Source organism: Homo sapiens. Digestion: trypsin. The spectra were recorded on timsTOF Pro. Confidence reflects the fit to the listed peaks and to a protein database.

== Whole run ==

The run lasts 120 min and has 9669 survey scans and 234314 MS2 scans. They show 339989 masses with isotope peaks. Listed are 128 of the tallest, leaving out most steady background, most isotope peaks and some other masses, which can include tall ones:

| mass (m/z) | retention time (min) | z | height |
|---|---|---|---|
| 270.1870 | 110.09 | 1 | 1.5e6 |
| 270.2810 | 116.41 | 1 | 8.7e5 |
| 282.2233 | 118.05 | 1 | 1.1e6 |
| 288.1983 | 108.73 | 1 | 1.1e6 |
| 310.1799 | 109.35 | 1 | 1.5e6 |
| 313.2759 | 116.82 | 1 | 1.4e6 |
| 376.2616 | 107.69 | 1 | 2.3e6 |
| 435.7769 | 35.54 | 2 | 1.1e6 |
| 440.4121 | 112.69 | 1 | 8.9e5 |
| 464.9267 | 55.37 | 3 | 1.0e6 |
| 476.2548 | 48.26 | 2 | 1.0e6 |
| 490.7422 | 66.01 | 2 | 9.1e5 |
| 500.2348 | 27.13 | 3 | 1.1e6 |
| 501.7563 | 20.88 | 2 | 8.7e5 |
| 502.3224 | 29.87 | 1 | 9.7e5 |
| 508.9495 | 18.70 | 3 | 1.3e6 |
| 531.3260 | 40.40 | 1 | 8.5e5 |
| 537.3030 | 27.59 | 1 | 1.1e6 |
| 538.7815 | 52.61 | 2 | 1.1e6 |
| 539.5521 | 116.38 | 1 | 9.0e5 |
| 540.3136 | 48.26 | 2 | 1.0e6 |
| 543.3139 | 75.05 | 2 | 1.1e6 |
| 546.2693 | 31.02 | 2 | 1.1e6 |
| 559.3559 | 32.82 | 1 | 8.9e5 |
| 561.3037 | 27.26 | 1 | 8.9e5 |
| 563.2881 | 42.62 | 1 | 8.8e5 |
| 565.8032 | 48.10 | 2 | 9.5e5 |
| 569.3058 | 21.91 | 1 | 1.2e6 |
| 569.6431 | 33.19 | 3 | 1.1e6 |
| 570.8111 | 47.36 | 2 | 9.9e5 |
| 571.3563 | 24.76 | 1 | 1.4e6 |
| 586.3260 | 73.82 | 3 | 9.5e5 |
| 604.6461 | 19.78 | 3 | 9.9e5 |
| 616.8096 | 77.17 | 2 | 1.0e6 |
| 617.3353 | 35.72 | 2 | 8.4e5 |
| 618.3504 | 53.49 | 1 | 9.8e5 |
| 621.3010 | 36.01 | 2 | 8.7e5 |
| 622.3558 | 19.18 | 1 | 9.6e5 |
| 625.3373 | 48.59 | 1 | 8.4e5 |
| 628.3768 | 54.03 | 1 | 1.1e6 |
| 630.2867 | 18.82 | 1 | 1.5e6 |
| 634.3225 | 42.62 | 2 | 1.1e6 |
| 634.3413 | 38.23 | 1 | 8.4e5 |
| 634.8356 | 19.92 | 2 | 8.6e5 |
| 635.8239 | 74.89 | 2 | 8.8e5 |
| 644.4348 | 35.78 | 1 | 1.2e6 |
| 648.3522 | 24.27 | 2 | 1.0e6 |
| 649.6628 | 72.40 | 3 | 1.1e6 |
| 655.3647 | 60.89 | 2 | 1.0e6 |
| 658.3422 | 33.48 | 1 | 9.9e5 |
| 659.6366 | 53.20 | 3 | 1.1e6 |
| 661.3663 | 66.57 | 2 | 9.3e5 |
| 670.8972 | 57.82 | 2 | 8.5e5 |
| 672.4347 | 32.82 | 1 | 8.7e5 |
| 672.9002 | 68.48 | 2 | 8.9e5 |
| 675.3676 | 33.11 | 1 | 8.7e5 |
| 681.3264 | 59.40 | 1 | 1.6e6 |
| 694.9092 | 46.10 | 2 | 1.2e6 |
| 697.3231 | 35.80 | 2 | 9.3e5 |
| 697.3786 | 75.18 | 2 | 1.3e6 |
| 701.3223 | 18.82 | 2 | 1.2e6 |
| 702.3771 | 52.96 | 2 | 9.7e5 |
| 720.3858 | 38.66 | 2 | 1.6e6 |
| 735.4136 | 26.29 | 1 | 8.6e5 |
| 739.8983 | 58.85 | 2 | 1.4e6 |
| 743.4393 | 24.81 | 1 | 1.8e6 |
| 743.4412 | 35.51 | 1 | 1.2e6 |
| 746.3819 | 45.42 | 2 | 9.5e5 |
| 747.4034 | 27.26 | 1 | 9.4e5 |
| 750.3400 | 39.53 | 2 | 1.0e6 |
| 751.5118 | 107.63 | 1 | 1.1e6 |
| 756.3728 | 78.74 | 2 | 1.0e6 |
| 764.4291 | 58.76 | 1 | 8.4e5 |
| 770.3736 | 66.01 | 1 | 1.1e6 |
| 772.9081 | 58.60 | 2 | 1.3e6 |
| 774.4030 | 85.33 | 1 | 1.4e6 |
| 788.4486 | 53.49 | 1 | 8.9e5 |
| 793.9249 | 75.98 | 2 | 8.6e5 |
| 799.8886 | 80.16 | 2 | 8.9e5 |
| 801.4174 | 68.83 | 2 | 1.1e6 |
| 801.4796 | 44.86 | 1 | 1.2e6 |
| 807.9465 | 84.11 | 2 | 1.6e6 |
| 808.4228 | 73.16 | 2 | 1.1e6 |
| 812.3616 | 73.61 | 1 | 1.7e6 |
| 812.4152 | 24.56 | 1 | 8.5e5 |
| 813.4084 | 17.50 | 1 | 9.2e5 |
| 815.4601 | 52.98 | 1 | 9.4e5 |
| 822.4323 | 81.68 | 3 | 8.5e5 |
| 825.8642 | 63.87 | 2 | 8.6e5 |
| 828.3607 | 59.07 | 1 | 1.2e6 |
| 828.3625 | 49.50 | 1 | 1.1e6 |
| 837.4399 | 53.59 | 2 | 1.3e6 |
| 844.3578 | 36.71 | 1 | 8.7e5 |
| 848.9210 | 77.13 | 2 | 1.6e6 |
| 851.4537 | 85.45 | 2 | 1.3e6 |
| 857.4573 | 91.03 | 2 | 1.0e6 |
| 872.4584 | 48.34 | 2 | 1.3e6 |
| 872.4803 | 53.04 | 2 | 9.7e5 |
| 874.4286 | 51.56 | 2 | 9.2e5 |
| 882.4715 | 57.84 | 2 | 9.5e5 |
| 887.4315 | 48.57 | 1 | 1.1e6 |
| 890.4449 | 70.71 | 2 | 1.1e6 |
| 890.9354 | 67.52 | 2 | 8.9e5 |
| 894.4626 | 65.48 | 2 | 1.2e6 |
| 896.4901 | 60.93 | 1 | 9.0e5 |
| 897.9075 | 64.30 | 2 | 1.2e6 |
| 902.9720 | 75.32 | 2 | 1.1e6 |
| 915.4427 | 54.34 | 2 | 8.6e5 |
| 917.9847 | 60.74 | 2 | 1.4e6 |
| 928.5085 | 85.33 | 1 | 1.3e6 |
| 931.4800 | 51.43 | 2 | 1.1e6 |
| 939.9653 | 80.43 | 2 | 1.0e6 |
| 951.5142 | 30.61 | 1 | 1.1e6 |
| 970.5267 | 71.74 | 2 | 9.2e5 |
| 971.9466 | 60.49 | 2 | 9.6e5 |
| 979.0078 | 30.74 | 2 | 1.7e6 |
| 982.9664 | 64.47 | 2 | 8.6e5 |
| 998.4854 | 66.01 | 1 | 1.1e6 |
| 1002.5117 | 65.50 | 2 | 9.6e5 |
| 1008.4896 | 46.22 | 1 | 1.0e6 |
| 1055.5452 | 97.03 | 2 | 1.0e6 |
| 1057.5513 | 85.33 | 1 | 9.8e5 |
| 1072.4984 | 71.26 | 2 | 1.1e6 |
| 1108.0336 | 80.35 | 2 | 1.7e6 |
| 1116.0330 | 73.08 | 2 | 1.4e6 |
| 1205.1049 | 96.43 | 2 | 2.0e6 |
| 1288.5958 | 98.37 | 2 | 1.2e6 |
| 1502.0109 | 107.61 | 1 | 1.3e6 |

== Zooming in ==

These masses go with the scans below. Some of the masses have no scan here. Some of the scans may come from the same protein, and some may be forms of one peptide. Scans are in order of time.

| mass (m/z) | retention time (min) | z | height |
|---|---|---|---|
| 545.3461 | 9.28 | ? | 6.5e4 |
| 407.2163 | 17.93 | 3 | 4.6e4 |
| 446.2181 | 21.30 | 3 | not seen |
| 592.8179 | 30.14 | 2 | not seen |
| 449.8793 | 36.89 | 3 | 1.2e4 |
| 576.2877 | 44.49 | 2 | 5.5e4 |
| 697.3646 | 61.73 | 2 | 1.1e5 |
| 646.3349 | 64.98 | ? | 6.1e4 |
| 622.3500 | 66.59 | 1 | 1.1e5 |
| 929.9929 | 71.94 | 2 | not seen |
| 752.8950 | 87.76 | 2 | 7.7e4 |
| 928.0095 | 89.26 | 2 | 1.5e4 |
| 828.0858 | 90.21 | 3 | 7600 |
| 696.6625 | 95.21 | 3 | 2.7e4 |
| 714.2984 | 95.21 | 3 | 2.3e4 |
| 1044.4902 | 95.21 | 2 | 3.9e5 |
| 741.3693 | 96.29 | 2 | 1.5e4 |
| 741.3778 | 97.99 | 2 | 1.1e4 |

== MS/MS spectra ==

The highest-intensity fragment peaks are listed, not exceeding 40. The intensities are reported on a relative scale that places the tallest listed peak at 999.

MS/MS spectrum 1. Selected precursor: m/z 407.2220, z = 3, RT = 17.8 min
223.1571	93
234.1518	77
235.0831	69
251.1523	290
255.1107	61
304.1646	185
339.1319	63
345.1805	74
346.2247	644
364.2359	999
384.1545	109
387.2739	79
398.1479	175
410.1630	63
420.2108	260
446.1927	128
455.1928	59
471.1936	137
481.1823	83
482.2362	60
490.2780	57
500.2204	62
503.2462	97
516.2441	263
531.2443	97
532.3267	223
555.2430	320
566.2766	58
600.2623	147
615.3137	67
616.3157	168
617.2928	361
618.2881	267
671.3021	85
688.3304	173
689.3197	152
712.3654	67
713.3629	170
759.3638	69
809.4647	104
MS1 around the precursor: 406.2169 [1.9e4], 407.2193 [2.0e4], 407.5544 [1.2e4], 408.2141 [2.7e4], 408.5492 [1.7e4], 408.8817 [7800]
Likeliest peptide: HLIPAANT(-h2o)GESK (prob. 0.85)
Protein: 14-3-3 protein epsilon (YWHAE, P62258)
Explained peaks:
- 223.1571: a2
- 251.1523: b2
- 255.1107: NT(-h2o)G internal
- 345.1805: y3-H2O
- 346.2247: b3-H2O
- 364.2359: b3
- 384.1545: NT(-h2o)GE internal
- 420.2108: y4
- 503.2462: y5
- 532.3267: b5
- 600.2623: y6-NH3
- 617.2928: y6
- 671.3021: y7-NH3
- 688.3304: y7
- 759.3638: y8

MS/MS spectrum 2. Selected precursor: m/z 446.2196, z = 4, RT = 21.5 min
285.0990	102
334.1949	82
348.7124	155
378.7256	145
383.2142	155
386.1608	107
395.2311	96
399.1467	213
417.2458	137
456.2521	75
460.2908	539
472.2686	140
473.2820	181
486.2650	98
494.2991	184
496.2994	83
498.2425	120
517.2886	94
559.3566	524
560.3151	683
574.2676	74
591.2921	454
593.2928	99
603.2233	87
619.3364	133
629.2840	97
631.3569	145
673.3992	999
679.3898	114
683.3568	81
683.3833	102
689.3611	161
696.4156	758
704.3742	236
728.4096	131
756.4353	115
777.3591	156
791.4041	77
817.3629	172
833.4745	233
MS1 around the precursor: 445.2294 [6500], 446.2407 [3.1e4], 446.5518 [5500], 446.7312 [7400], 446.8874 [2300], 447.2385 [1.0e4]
Likeliest peptide: QC(pam)NEGFAQHHVATIR (prob. 0.90)
Protein: Neurocan core protein (NCAN, O14594)
Explained peaks:
- 285.0990: b2-H2O
- 348.7124: y6²⁺
- 399.1467: b3-H2O
- 417.2458: y7²⁺
- 460.2908: y4
- 472.2686: y8-H2O²⁺
- 559.3566: y5
- 603.2233: b5
- 679.3898: y6-NH3
- 683.3568: y12²⁺
- 696.4156: y6
- 833.4745: y7

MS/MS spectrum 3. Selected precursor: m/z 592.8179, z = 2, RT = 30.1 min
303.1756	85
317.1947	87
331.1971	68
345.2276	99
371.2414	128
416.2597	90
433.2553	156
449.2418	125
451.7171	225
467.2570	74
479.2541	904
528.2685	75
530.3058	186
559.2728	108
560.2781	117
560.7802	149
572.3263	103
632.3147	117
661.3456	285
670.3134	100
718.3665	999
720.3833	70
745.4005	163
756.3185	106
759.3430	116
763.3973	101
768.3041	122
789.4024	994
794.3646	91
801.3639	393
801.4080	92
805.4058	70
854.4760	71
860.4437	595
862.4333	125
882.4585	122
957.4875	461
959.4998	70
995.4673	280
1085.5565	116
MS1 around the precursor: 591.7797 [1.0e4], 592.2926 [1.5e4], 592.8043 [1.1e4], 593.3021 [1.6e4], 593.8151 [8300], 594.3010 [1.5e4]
Likeliest peptide: no confident match

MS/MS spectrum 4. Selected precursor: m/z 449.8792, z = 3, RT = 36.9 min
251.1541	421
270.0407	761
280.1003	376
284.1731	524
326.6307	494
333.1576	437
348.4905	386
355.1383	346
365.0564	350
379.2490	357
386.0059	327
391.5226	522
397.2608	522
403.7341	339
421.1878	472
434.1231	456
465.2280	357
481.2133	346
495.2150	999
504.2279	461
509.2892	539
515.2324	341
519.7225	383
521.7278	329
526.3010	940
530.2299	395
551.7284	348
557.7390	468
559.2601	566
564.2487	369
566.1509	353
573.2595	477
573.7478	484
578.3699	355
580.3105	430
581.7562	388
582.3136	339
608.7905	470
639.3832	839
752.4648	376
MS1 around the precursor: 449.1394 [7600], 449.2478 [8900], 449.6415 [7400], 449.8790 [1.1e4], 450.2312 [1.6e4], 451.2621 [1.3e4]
Likeliest peptide: not identified

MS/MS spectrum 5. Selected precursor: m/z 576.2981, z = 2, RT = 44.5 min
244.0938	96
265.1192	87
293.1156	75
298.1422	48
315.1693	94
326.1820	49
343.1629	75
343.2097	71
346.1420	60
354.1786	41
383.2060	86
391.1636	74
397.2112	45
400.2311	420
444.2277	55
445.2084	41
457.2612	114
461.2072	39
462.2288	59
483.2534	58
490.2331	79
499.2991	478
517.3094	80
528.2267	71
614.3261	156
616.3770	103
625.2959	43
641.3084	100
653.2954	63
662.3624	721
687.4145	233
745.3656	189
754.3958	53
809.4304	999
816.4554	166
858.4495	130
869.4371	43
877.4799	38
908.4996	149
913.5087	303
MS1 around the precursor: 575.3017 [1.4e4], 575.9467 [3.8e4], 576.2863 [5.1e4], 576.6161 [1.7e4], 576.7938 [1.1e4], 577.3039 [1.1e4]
Likeliest peptide: GGEVFYVGPAR (prob. 0.99)
Protein: Neurocan core protein (NCAN, O14594)
Explained peaks:
- 244.0938: b3
- 315.1693: a4
- 326.1820: y3-NH3
- 343.1629: b4
- 343.2097: y3
- 383.2060: y4-NH3
- 400.2311: y4
- 490.2331: b5
- 499.2991: y5
- 625.2959: a6
- 653.2954: b6
- 662.3624: y6
- 809.4304: y7
- 908.4996: y8

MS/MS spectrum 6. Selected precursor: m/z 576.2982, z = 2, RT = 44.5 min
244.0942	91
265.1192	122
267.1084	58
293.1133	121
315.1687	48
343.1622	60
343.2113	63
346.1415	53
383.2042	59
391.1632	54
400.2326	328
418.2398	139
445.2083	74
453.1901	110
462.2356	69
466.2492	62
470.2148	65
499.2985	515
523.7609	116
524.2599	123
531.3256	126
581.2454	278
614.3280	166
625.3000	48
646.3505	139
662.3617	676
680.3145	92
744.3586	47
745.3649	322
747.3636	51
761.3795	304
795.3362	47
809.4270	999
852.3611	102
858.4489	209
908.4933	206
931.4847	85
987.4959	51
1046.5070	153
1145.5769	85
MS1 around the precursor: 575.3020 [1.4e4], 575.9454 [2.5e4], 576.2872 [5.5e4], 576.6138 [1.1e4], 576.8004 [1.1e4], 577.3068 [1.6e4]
Same precursor as scan 5 and at about the same time. Shared peaks include that scan's b3, b4, y3, y4, y5, y6, y7 and y8.
Likeliest peptide: GGEVFYVGPAR (prob. 0.99)
Protein: Neurocan core protein (NCAN, O14594)
Explained peaks:
- 244.0942: b3
- 315.1687: a4
- 343.1622: b4
- 343.2113: y3
- 383.2042: y4-NH3
- 400.2326: y4
- 499.2985: y5
- 662.3617: y6
- 809.4270: y7
- 908.4933: y8

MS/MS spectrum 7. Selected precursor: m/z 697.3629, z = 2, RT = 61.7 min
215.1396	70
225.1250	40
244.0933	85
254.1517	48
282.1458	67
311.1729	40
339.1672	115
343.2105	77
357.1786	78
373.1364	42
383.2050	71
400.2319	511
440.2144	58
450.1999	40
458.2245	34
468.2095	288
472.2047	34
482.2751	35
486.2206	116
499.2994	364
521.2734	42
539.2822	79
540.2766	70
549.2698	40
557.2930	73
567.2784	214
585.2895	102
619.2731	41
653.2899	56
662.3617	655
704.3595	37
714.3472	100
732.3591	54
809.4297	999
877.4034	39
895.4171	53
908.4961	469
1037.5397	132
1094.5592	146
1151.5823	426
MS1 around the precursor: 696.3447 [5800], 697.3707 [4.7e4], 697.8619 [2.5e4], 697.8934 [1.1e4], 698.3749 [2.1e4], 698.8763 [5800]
Compared with scan 6, this peptide measures about 242.13 Da heavier. The peaks in common include that scan's y3, y4, y5, y6, y7 and y8. Shifted by that mass: scan 6's b3 to 486.2206 (b5 here), b4 to 585.2895 (b6 here).
Likeliest peptide: ELGGEVFYVGPAR (prob. 0.99)
Protein: Neurocan core protein (NCAN, O14594)
Explained peaks:
- 215.1396: a2
- 225.1250: b2-H2O
- 244.0933: GGE internal
- 254.1517: VGP internal
- 282.1458: b3-H2O
- 339.1672: b4-H2O
- 343.2105: y3
- 357.1786: b4
- 383.2050: y4-NH3
- 400.2319: y4
- 458.2245: a5
- 468.2095: b5-H2O
- 482.2751: y5-NH3
- 486.2206: b5
- 499.2994: y5
- 539.2822: y10-NH3²⁺
- 557.2930: a6
- 567.2784: b6-H2O
- 585.2895: b6
- 662.3617: y6
- 704.3595: a7
- 714.3472: b7-H2O
- 732.3591: b7
- 809.4297: y7
- 877.4034: b8-H2O
- 895.4171: b8
- 908.4961: y8
- 1037.5397: y9
- 1094.5592: y10
- 1151.5823: y11

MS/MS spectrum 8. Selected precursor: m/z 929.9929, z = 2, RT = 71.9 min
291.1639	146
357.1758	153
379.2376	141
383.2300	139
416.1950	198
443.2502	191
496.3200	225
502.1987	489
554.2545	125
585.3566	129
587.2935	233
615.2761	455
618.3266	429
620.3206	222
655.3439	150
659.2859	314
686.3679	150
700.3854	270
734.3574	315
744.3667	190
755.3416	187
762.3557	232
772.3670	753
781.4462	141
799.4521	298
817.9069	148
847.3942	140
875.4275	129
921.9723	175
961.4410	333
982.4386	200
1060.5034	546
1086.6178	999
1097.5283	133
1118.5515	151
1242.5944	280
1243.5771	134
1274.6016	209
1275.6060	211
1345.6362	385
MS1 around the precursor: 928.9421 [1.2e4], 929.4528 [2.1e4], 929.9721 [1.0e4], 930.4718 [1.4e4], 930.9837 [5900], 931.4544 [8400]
Likeliest peptide: LITSVADVVNNDPMVGSK (prob. 0.90)
Protein: Glycogen phosphorylase, liver form (PYGL, P06737)
Explained peaks:
- 291.1639: y3
- 585.3566: b6
- 618.3266: y6
- 700.3854: b7
- 781.4462: b8-H2O
- 799.4521: b8
- 847.3942: y8
- 961.4410: y9
- 1060.5034: y10
- 1274.6016: y12
- 1275.6060: y12 13C
- 1345.6362: y13

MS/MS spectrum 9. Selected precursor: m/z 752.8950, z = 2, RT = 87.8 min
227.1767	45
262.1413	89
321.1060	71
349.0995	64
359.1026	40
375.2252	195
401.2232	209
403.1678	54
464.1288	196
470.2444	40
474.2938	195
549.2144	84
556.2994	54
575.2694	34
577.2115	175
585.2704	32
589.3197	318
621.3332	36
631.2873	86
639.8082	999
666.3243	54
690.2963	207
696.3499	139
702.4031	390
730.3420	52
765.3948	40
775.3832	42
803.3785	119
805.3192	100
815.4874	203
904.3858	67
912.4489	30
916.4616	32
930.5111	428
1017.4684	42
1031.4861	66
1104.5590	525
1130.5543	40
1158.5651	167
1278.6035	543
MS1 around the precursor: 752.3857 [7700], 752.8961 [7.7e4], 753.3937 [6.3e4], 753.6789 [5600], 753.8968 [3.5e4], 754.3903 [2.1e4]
Likeliest peptide: LIC(pam)C(pam)DILDVLDK (prob. 0.99)
Protein: 14-3-3 protein epsilon (YWHAE, P62258)
Explained peaks:
- 227.1767: b2
- 262.1413: y2
- 321.1060: C(pam)C(pam)-CO internal
- 349.0995: C(pam)C(pam) internal
- 375.2252: y3
- 401.2232: b3
- 403.1678: C(pam)DI internal
- 464.1288: C(pam)C(pam)D internal
- 474.2938: y4
- 575.2694: b4
- 577.2115: IC(pam)C(pam)D internal
- 589.3197: y5
- 631.2873: y10-NH3²⁺
- 639.8082: y10²⁺
- 690.2963: b5
- 696.3499: y11²⁺
- 702.4031: y6
- 775.3832: a6
- 803.3785: b6
- 815.4874: y7
- 916.4616: b7
- 930.5111: y8
- 1031.4861: b8
- 1104.5590: y9
- 1130.5543: b9
- 1278.6035: y10

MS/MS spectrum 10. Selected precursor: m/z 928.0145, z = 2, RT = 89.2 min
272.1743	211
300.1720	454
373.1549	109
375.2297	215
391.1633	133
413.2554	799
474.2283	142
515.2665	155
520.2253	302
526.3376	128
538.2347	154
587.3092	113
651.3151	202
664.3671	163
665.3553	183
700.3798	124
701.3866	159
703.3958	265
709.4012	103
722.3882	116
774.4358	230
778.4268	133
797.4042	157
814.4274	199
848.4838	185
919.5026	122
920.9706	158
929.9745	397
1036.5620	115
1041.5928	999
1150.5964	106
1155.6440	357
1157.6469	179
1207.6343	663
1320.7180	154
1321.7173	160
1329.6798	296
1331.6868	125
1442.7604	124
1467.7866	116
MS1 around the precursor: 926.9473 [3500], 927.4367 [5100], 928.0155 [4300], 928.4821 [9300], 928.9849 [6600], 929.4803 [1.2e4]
Likeliest peptide: no peptide assigned

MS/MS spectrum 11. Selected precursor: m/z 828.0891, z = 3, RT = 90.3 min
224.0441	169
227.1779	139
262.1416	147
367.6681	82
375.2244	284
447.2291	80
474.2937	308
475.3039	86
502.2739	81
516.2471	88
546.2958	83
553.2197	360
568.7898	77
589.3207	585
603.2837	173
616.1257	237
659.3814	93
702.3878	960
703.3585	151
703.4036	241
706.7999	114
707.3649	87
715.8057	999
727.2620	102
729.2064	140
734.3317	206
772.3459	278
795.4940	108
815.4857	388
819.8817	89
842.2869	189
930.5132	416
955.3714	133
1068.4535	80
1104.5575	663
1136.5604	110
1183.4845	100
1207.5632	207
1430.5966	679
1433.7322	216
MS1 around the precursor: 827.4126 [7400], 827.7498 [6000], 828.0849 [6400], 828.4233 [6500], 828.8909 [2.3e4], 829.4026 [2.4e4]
Likeliest peptide: QM(ox)VETELKLIC(pam)C(pam)DILDVLDK picked at isotope +3 (prob. 0.80); Q(deam)M(ox)VETELKLIC(pam)C(pam)DILDVLDK picked at isotope +2 (prob. 0.05)
A deamidated peptide is hard to tell from a heavier isotope of the unmodified one.
Protein: 14-3-3 protein epsilon (YWHAE, P62258)
Explained peaks for the first candidate:
- 262.1416: y2
- 375.2244: y3
- 474.2937: y4
- 516.2471: C(pam)DIL internal
- 589.3207: y5
- 815.4857: y7
- 930.5132: y8
- 1104.5575: y9

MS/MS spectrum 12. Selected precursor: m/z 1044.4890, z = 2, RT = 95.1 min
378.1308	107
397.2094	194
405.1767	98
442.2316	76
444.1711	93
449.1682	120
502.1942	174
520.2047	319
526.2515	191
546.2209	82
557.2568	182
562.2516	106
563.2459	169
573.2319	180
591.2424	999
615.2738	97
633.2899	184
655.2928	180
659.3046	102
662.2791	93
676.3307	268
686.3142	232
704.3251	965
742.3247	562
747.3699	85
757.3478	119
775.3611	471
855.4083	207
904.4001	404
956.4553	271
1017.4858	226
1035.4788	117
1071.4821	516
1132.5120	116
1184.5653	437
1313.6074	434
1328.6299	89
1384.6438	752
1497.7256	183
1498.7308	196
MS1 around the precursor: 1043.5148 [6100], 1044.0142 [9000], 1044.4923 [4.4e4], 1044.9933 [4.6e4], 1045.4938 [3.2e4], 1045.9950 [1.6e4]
Likeliest peptide: AAFDDAIAELDTLSEESYK (prob. 0.99)
Protein: 14-3-3 protein epsilon (YWHAE, P62258)
Explained peaks:
- 378.1308: FDD internal
- 397.2094: y3
- 405.1767: b4
- 449.1682: AFDD internal
- 502.1942: b5-H2O
- 520.2047: b5
- 526.2515: y4
- 563.2459: a6
- 573.2319: b6-H2O
- 591.2424: b6
- 655.2928: y5
- 676.3307: a7
- 686.3142: b7-H2O
- 704.3251: b7
- 742.3247: y6
- 747.3699: a8
- 757.3478: b8-H2O
- 775.3611: b8
- 855.4083: y7
- 904.4001: b9
- 956.4553: y8
- 1017.4858: b10
- 1035.4788: precursor-H2O²⁺
- 1071.4821: y9
- 1132.5120: b11
- 1184.5653: y10
- 1313.6074: y11
- 1328.6299: b13-H2O
- 1384.6438: y12
- 1497.7256: y13
- 1498.7308: y13 13C

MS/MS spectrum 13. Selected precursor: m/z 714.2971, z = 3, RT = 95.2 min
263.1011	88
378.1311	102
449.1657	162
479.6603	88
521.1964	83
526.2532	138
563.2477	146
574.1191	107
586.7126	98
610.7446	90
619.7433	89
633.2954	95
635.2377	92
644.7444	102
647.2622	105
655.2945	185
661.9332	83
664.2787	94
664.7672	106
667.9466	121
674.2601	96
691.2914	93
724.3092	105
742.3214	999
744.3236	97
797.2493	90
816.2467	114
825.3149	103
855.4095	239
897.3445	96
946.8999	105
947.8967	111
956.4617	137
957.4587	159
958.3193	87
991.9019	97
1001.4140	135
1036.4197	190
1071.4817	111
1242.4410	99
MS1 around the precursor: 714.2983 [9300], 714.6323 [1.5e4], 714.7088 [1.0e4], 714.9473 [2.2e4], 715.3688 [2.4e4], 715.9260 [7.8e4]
Likeliest peptide: AAFDDAIAELDTLSEESYK with an iron(III) ion in place of three protons (+52.911 Da); the site is not settled (prob. 0.40)
Protein: 14-3-3 protein epsilon (YWHAE, P62258), if the peptide is right
Explained peaks:
- 526.2532: y4
- 655.2945: y5
- 724.3092: y6-H2O
- 742.3214: y6
- 855.4095: y7
- 956.4617: y8
- 957.4587: y8 13C
- 1071.4817: y9

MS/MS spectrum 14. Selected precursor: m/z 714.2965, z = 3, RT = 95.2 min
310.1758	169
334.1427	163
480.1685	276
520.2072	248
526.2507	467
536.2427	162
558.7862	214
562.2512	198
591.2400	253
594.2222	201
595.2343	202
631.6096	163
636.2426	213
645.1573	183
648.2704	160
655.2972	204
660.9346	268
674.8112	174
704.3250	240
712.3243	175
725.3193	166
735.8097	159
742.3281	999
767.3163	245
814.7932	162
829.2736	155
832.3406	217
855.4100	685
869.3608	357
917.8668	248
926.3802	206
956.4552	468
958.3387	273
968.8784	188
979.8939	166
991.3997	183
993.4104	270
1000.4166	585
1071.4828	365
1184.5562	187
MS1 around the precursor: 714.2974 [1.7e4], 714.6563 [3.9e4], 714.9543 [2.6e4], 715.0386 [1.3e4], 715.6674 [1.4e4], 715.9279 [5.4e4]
Compared with scan 12, this peptide measures about 52.90 Da heavier. The peaks in common include scan 12's b7, y4, y5, y6, y7, y8, y9 and y10.
Likeliest peptide: AAFDDAIAELDTLSEESYK and an iron(III) ion in place of three protons (+52.911 Da), position not fixed by the fragments (prob. 0.90)
Protein: 14-3-3 protein epsilon (YWHAE, P62258)
Explained peaks:
- 310.1758: y2
- 334.1427: AFD internal
- 480.1685: IAE(fe)L internal
- 520.2072: b5
- 526.2507: y4
- 536.2427: y9²⁺
- 591.2400: b6
- 655.2972: y5
- 704.3250: b7
- 742.3281: y6
- 767.3163: y13-NH3²⁺
- 855.4100: y7
- 917.8668: y16-NH3²⁺
- 926.3802: y16²⁺
- 956.4552: y8
- 991.3997: y17-NH3²⁺
- 1071.4828: y9
- 1184.5562: y10

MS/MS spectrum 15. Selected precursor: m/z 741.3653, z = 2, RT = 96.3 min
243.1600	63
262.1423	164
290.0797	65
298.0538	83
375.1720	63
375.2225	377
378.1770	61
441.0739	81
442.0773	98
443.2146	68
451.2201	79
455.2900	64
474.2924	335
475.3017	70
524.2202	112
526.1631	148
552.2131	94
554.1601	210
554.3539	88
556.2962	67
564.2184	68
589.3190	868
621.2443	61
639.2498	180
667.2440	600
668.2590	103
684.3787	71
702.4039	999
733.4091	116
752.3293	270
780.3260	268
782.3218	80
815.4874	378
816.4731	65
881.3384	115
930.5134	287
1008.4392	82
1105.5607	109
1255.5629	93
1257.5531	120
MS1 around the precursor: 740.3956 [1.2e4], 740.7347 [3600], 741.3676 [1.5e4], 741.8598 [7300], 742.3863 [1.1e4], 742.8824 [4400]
Against scan 9, this peptide measures about 23.06 Da lighter. Shared peaks include scan 9's y2, y3, y4, y5, y6, y7 and y8. Shifted by that mass: that scan's b4 to 552.2131, b5 to 667.2440, b6 to 780.3260, b8 to 1008.4392, y10 to 1255.5629.
Likeliest peptide: LIC(triox)C(pam)DILDVLDK (prob. 0.90)
Protein: 14-3-3 protein epsilon (YWHAE, P62258)
Explained peaks:
- 262.1423: y2
- 290.0797: C(pam)D internal
- 375.2225: y3
- 441.0739: C(triox)C(pam)D internal
- 443.2146: DVLD internal
- 474.2924: y4
- 524.2202: a4
- 552.2131: b4
- 554.1601: IC(triox)C(pam)D internal
- 589.3190: y5
- 639.2498: a5
- 667.2440: b5
- 702.4039: y6
- 752.3293: a6
- 780.3260: b6
- 815.4874: y7
- 930.5134: y8
- 1008.4392: b8
- 1255.5629: y10

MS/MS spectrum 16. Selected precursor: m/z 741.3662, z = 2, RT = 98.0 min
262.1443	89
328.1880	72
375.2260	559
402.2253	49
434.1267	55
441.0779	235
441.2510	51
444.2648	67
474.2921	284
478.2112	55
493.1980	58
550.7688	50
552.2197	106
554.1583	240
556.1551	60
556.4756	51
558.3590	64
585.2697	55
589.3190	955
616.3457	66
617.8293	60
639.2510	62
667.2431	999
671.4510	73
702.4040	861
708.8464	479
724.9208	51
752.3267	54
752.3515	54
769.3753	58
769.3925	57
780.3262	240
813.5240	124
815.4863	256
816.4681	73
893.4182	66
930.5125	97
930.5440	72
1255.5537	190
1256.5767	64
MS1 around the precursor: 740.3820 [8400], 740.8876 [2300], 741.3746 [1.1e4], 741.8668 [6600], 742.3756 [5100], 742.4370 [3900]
The same precursor as scan 15, but 2 min later. A modification may sit on another residue here, which would move the fragments between the two sites. Shared peaks include that scan's b6, y3, y4, y5, y6, y7, y8 and y10.
Likeliest peptide: LIC(pam)C(triox)DILDVLDK (prob. 0.90)
Protein: 14-3-3 protein epsilon (YWHAE, P62258)
Explained peaks:
- 328.1880: LDV internal
- 375.2260: y3
- 441.0779: C(pam)C(triox)D internal
- 474.2921: y4
- 493.1980: C(triox)DIL internal
- 552.2197: b4
- 554.1583: IC(pam)C(triox)D internal
- 589.3190: y5
- 639.2510: a5
- 667.2431: b5
- 702.4040: y6
- 752.3267: a6
- 780.3262: b6
- 815.4863: y7
- 893.4182: b7
- 930.5125: y8
- 1255.5537: y10

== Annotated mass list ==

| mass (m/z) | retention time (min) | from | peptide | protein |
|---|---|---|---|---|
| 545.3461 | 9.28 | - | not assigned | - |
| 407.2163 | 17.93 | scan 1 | HLIPAANT(-h2o)GESK | YWHAE |
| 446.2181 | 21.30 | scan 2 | QC(pam)NEGFAQHHVATIR | NCAN |
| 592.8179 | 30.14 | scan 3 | not assigned | - |
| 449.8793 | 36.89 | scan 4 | not assigned | - |
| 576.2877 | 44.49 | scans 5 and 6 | GGEVFYVGPAR | NCAN |
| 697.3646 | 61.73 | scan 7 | ELGGEVFYVGPAR | NCAN |
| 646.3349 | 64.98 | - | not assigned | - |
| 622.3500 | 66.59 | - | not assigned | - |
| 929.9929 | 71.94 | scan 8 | LITSVADVVNNDPMVGSK | PYGL |
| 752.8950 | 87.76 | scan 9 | LIC(pam)C(pam)DILDVLDK | YWHAE |
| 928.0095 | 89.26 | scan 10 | not assigned | - |
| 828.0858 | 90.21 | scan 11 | QM(ox)VETELKLIC(pam)C(pam)DILDVLDK picked at isotope +3 (uncertain) | YWHAE |
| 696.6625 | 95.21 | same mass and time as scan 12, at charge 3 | AAFDDAIAELDTLSEESYK | YWHAE |
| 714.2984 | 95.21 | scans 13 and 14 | AAFDDAIAELDTLSEESYK + an iron(III) ion in place of three protons (+52.911 Da) (site open) | YWHAE |
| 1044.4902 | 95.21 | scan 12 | AAFDDAIAELDTLSEESYK | YWHAE |
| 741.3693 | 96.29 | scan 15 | LIC(triox)C(pam)DILDVLDK | YWHAE |
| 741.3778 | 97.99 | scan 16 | LIC(pam)C(triox)DILDVLDK | YWHAE |

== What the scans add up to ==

- Scans 1, 9, 11, 12, 14, 15 and 16: 4 peptides of 14-3-3 protein epsilon (YWHAE, P62258). These scans cover residues 87-118 and 197-215 of its 255 residues. Scan 13 may belong here too.
- Scans 2, 5, 6 and 7: 3 peptides of Neurocan core protein (NCAN, O14594). These scans cover residues 257-269 and 1243-1257 of its 1321 residues.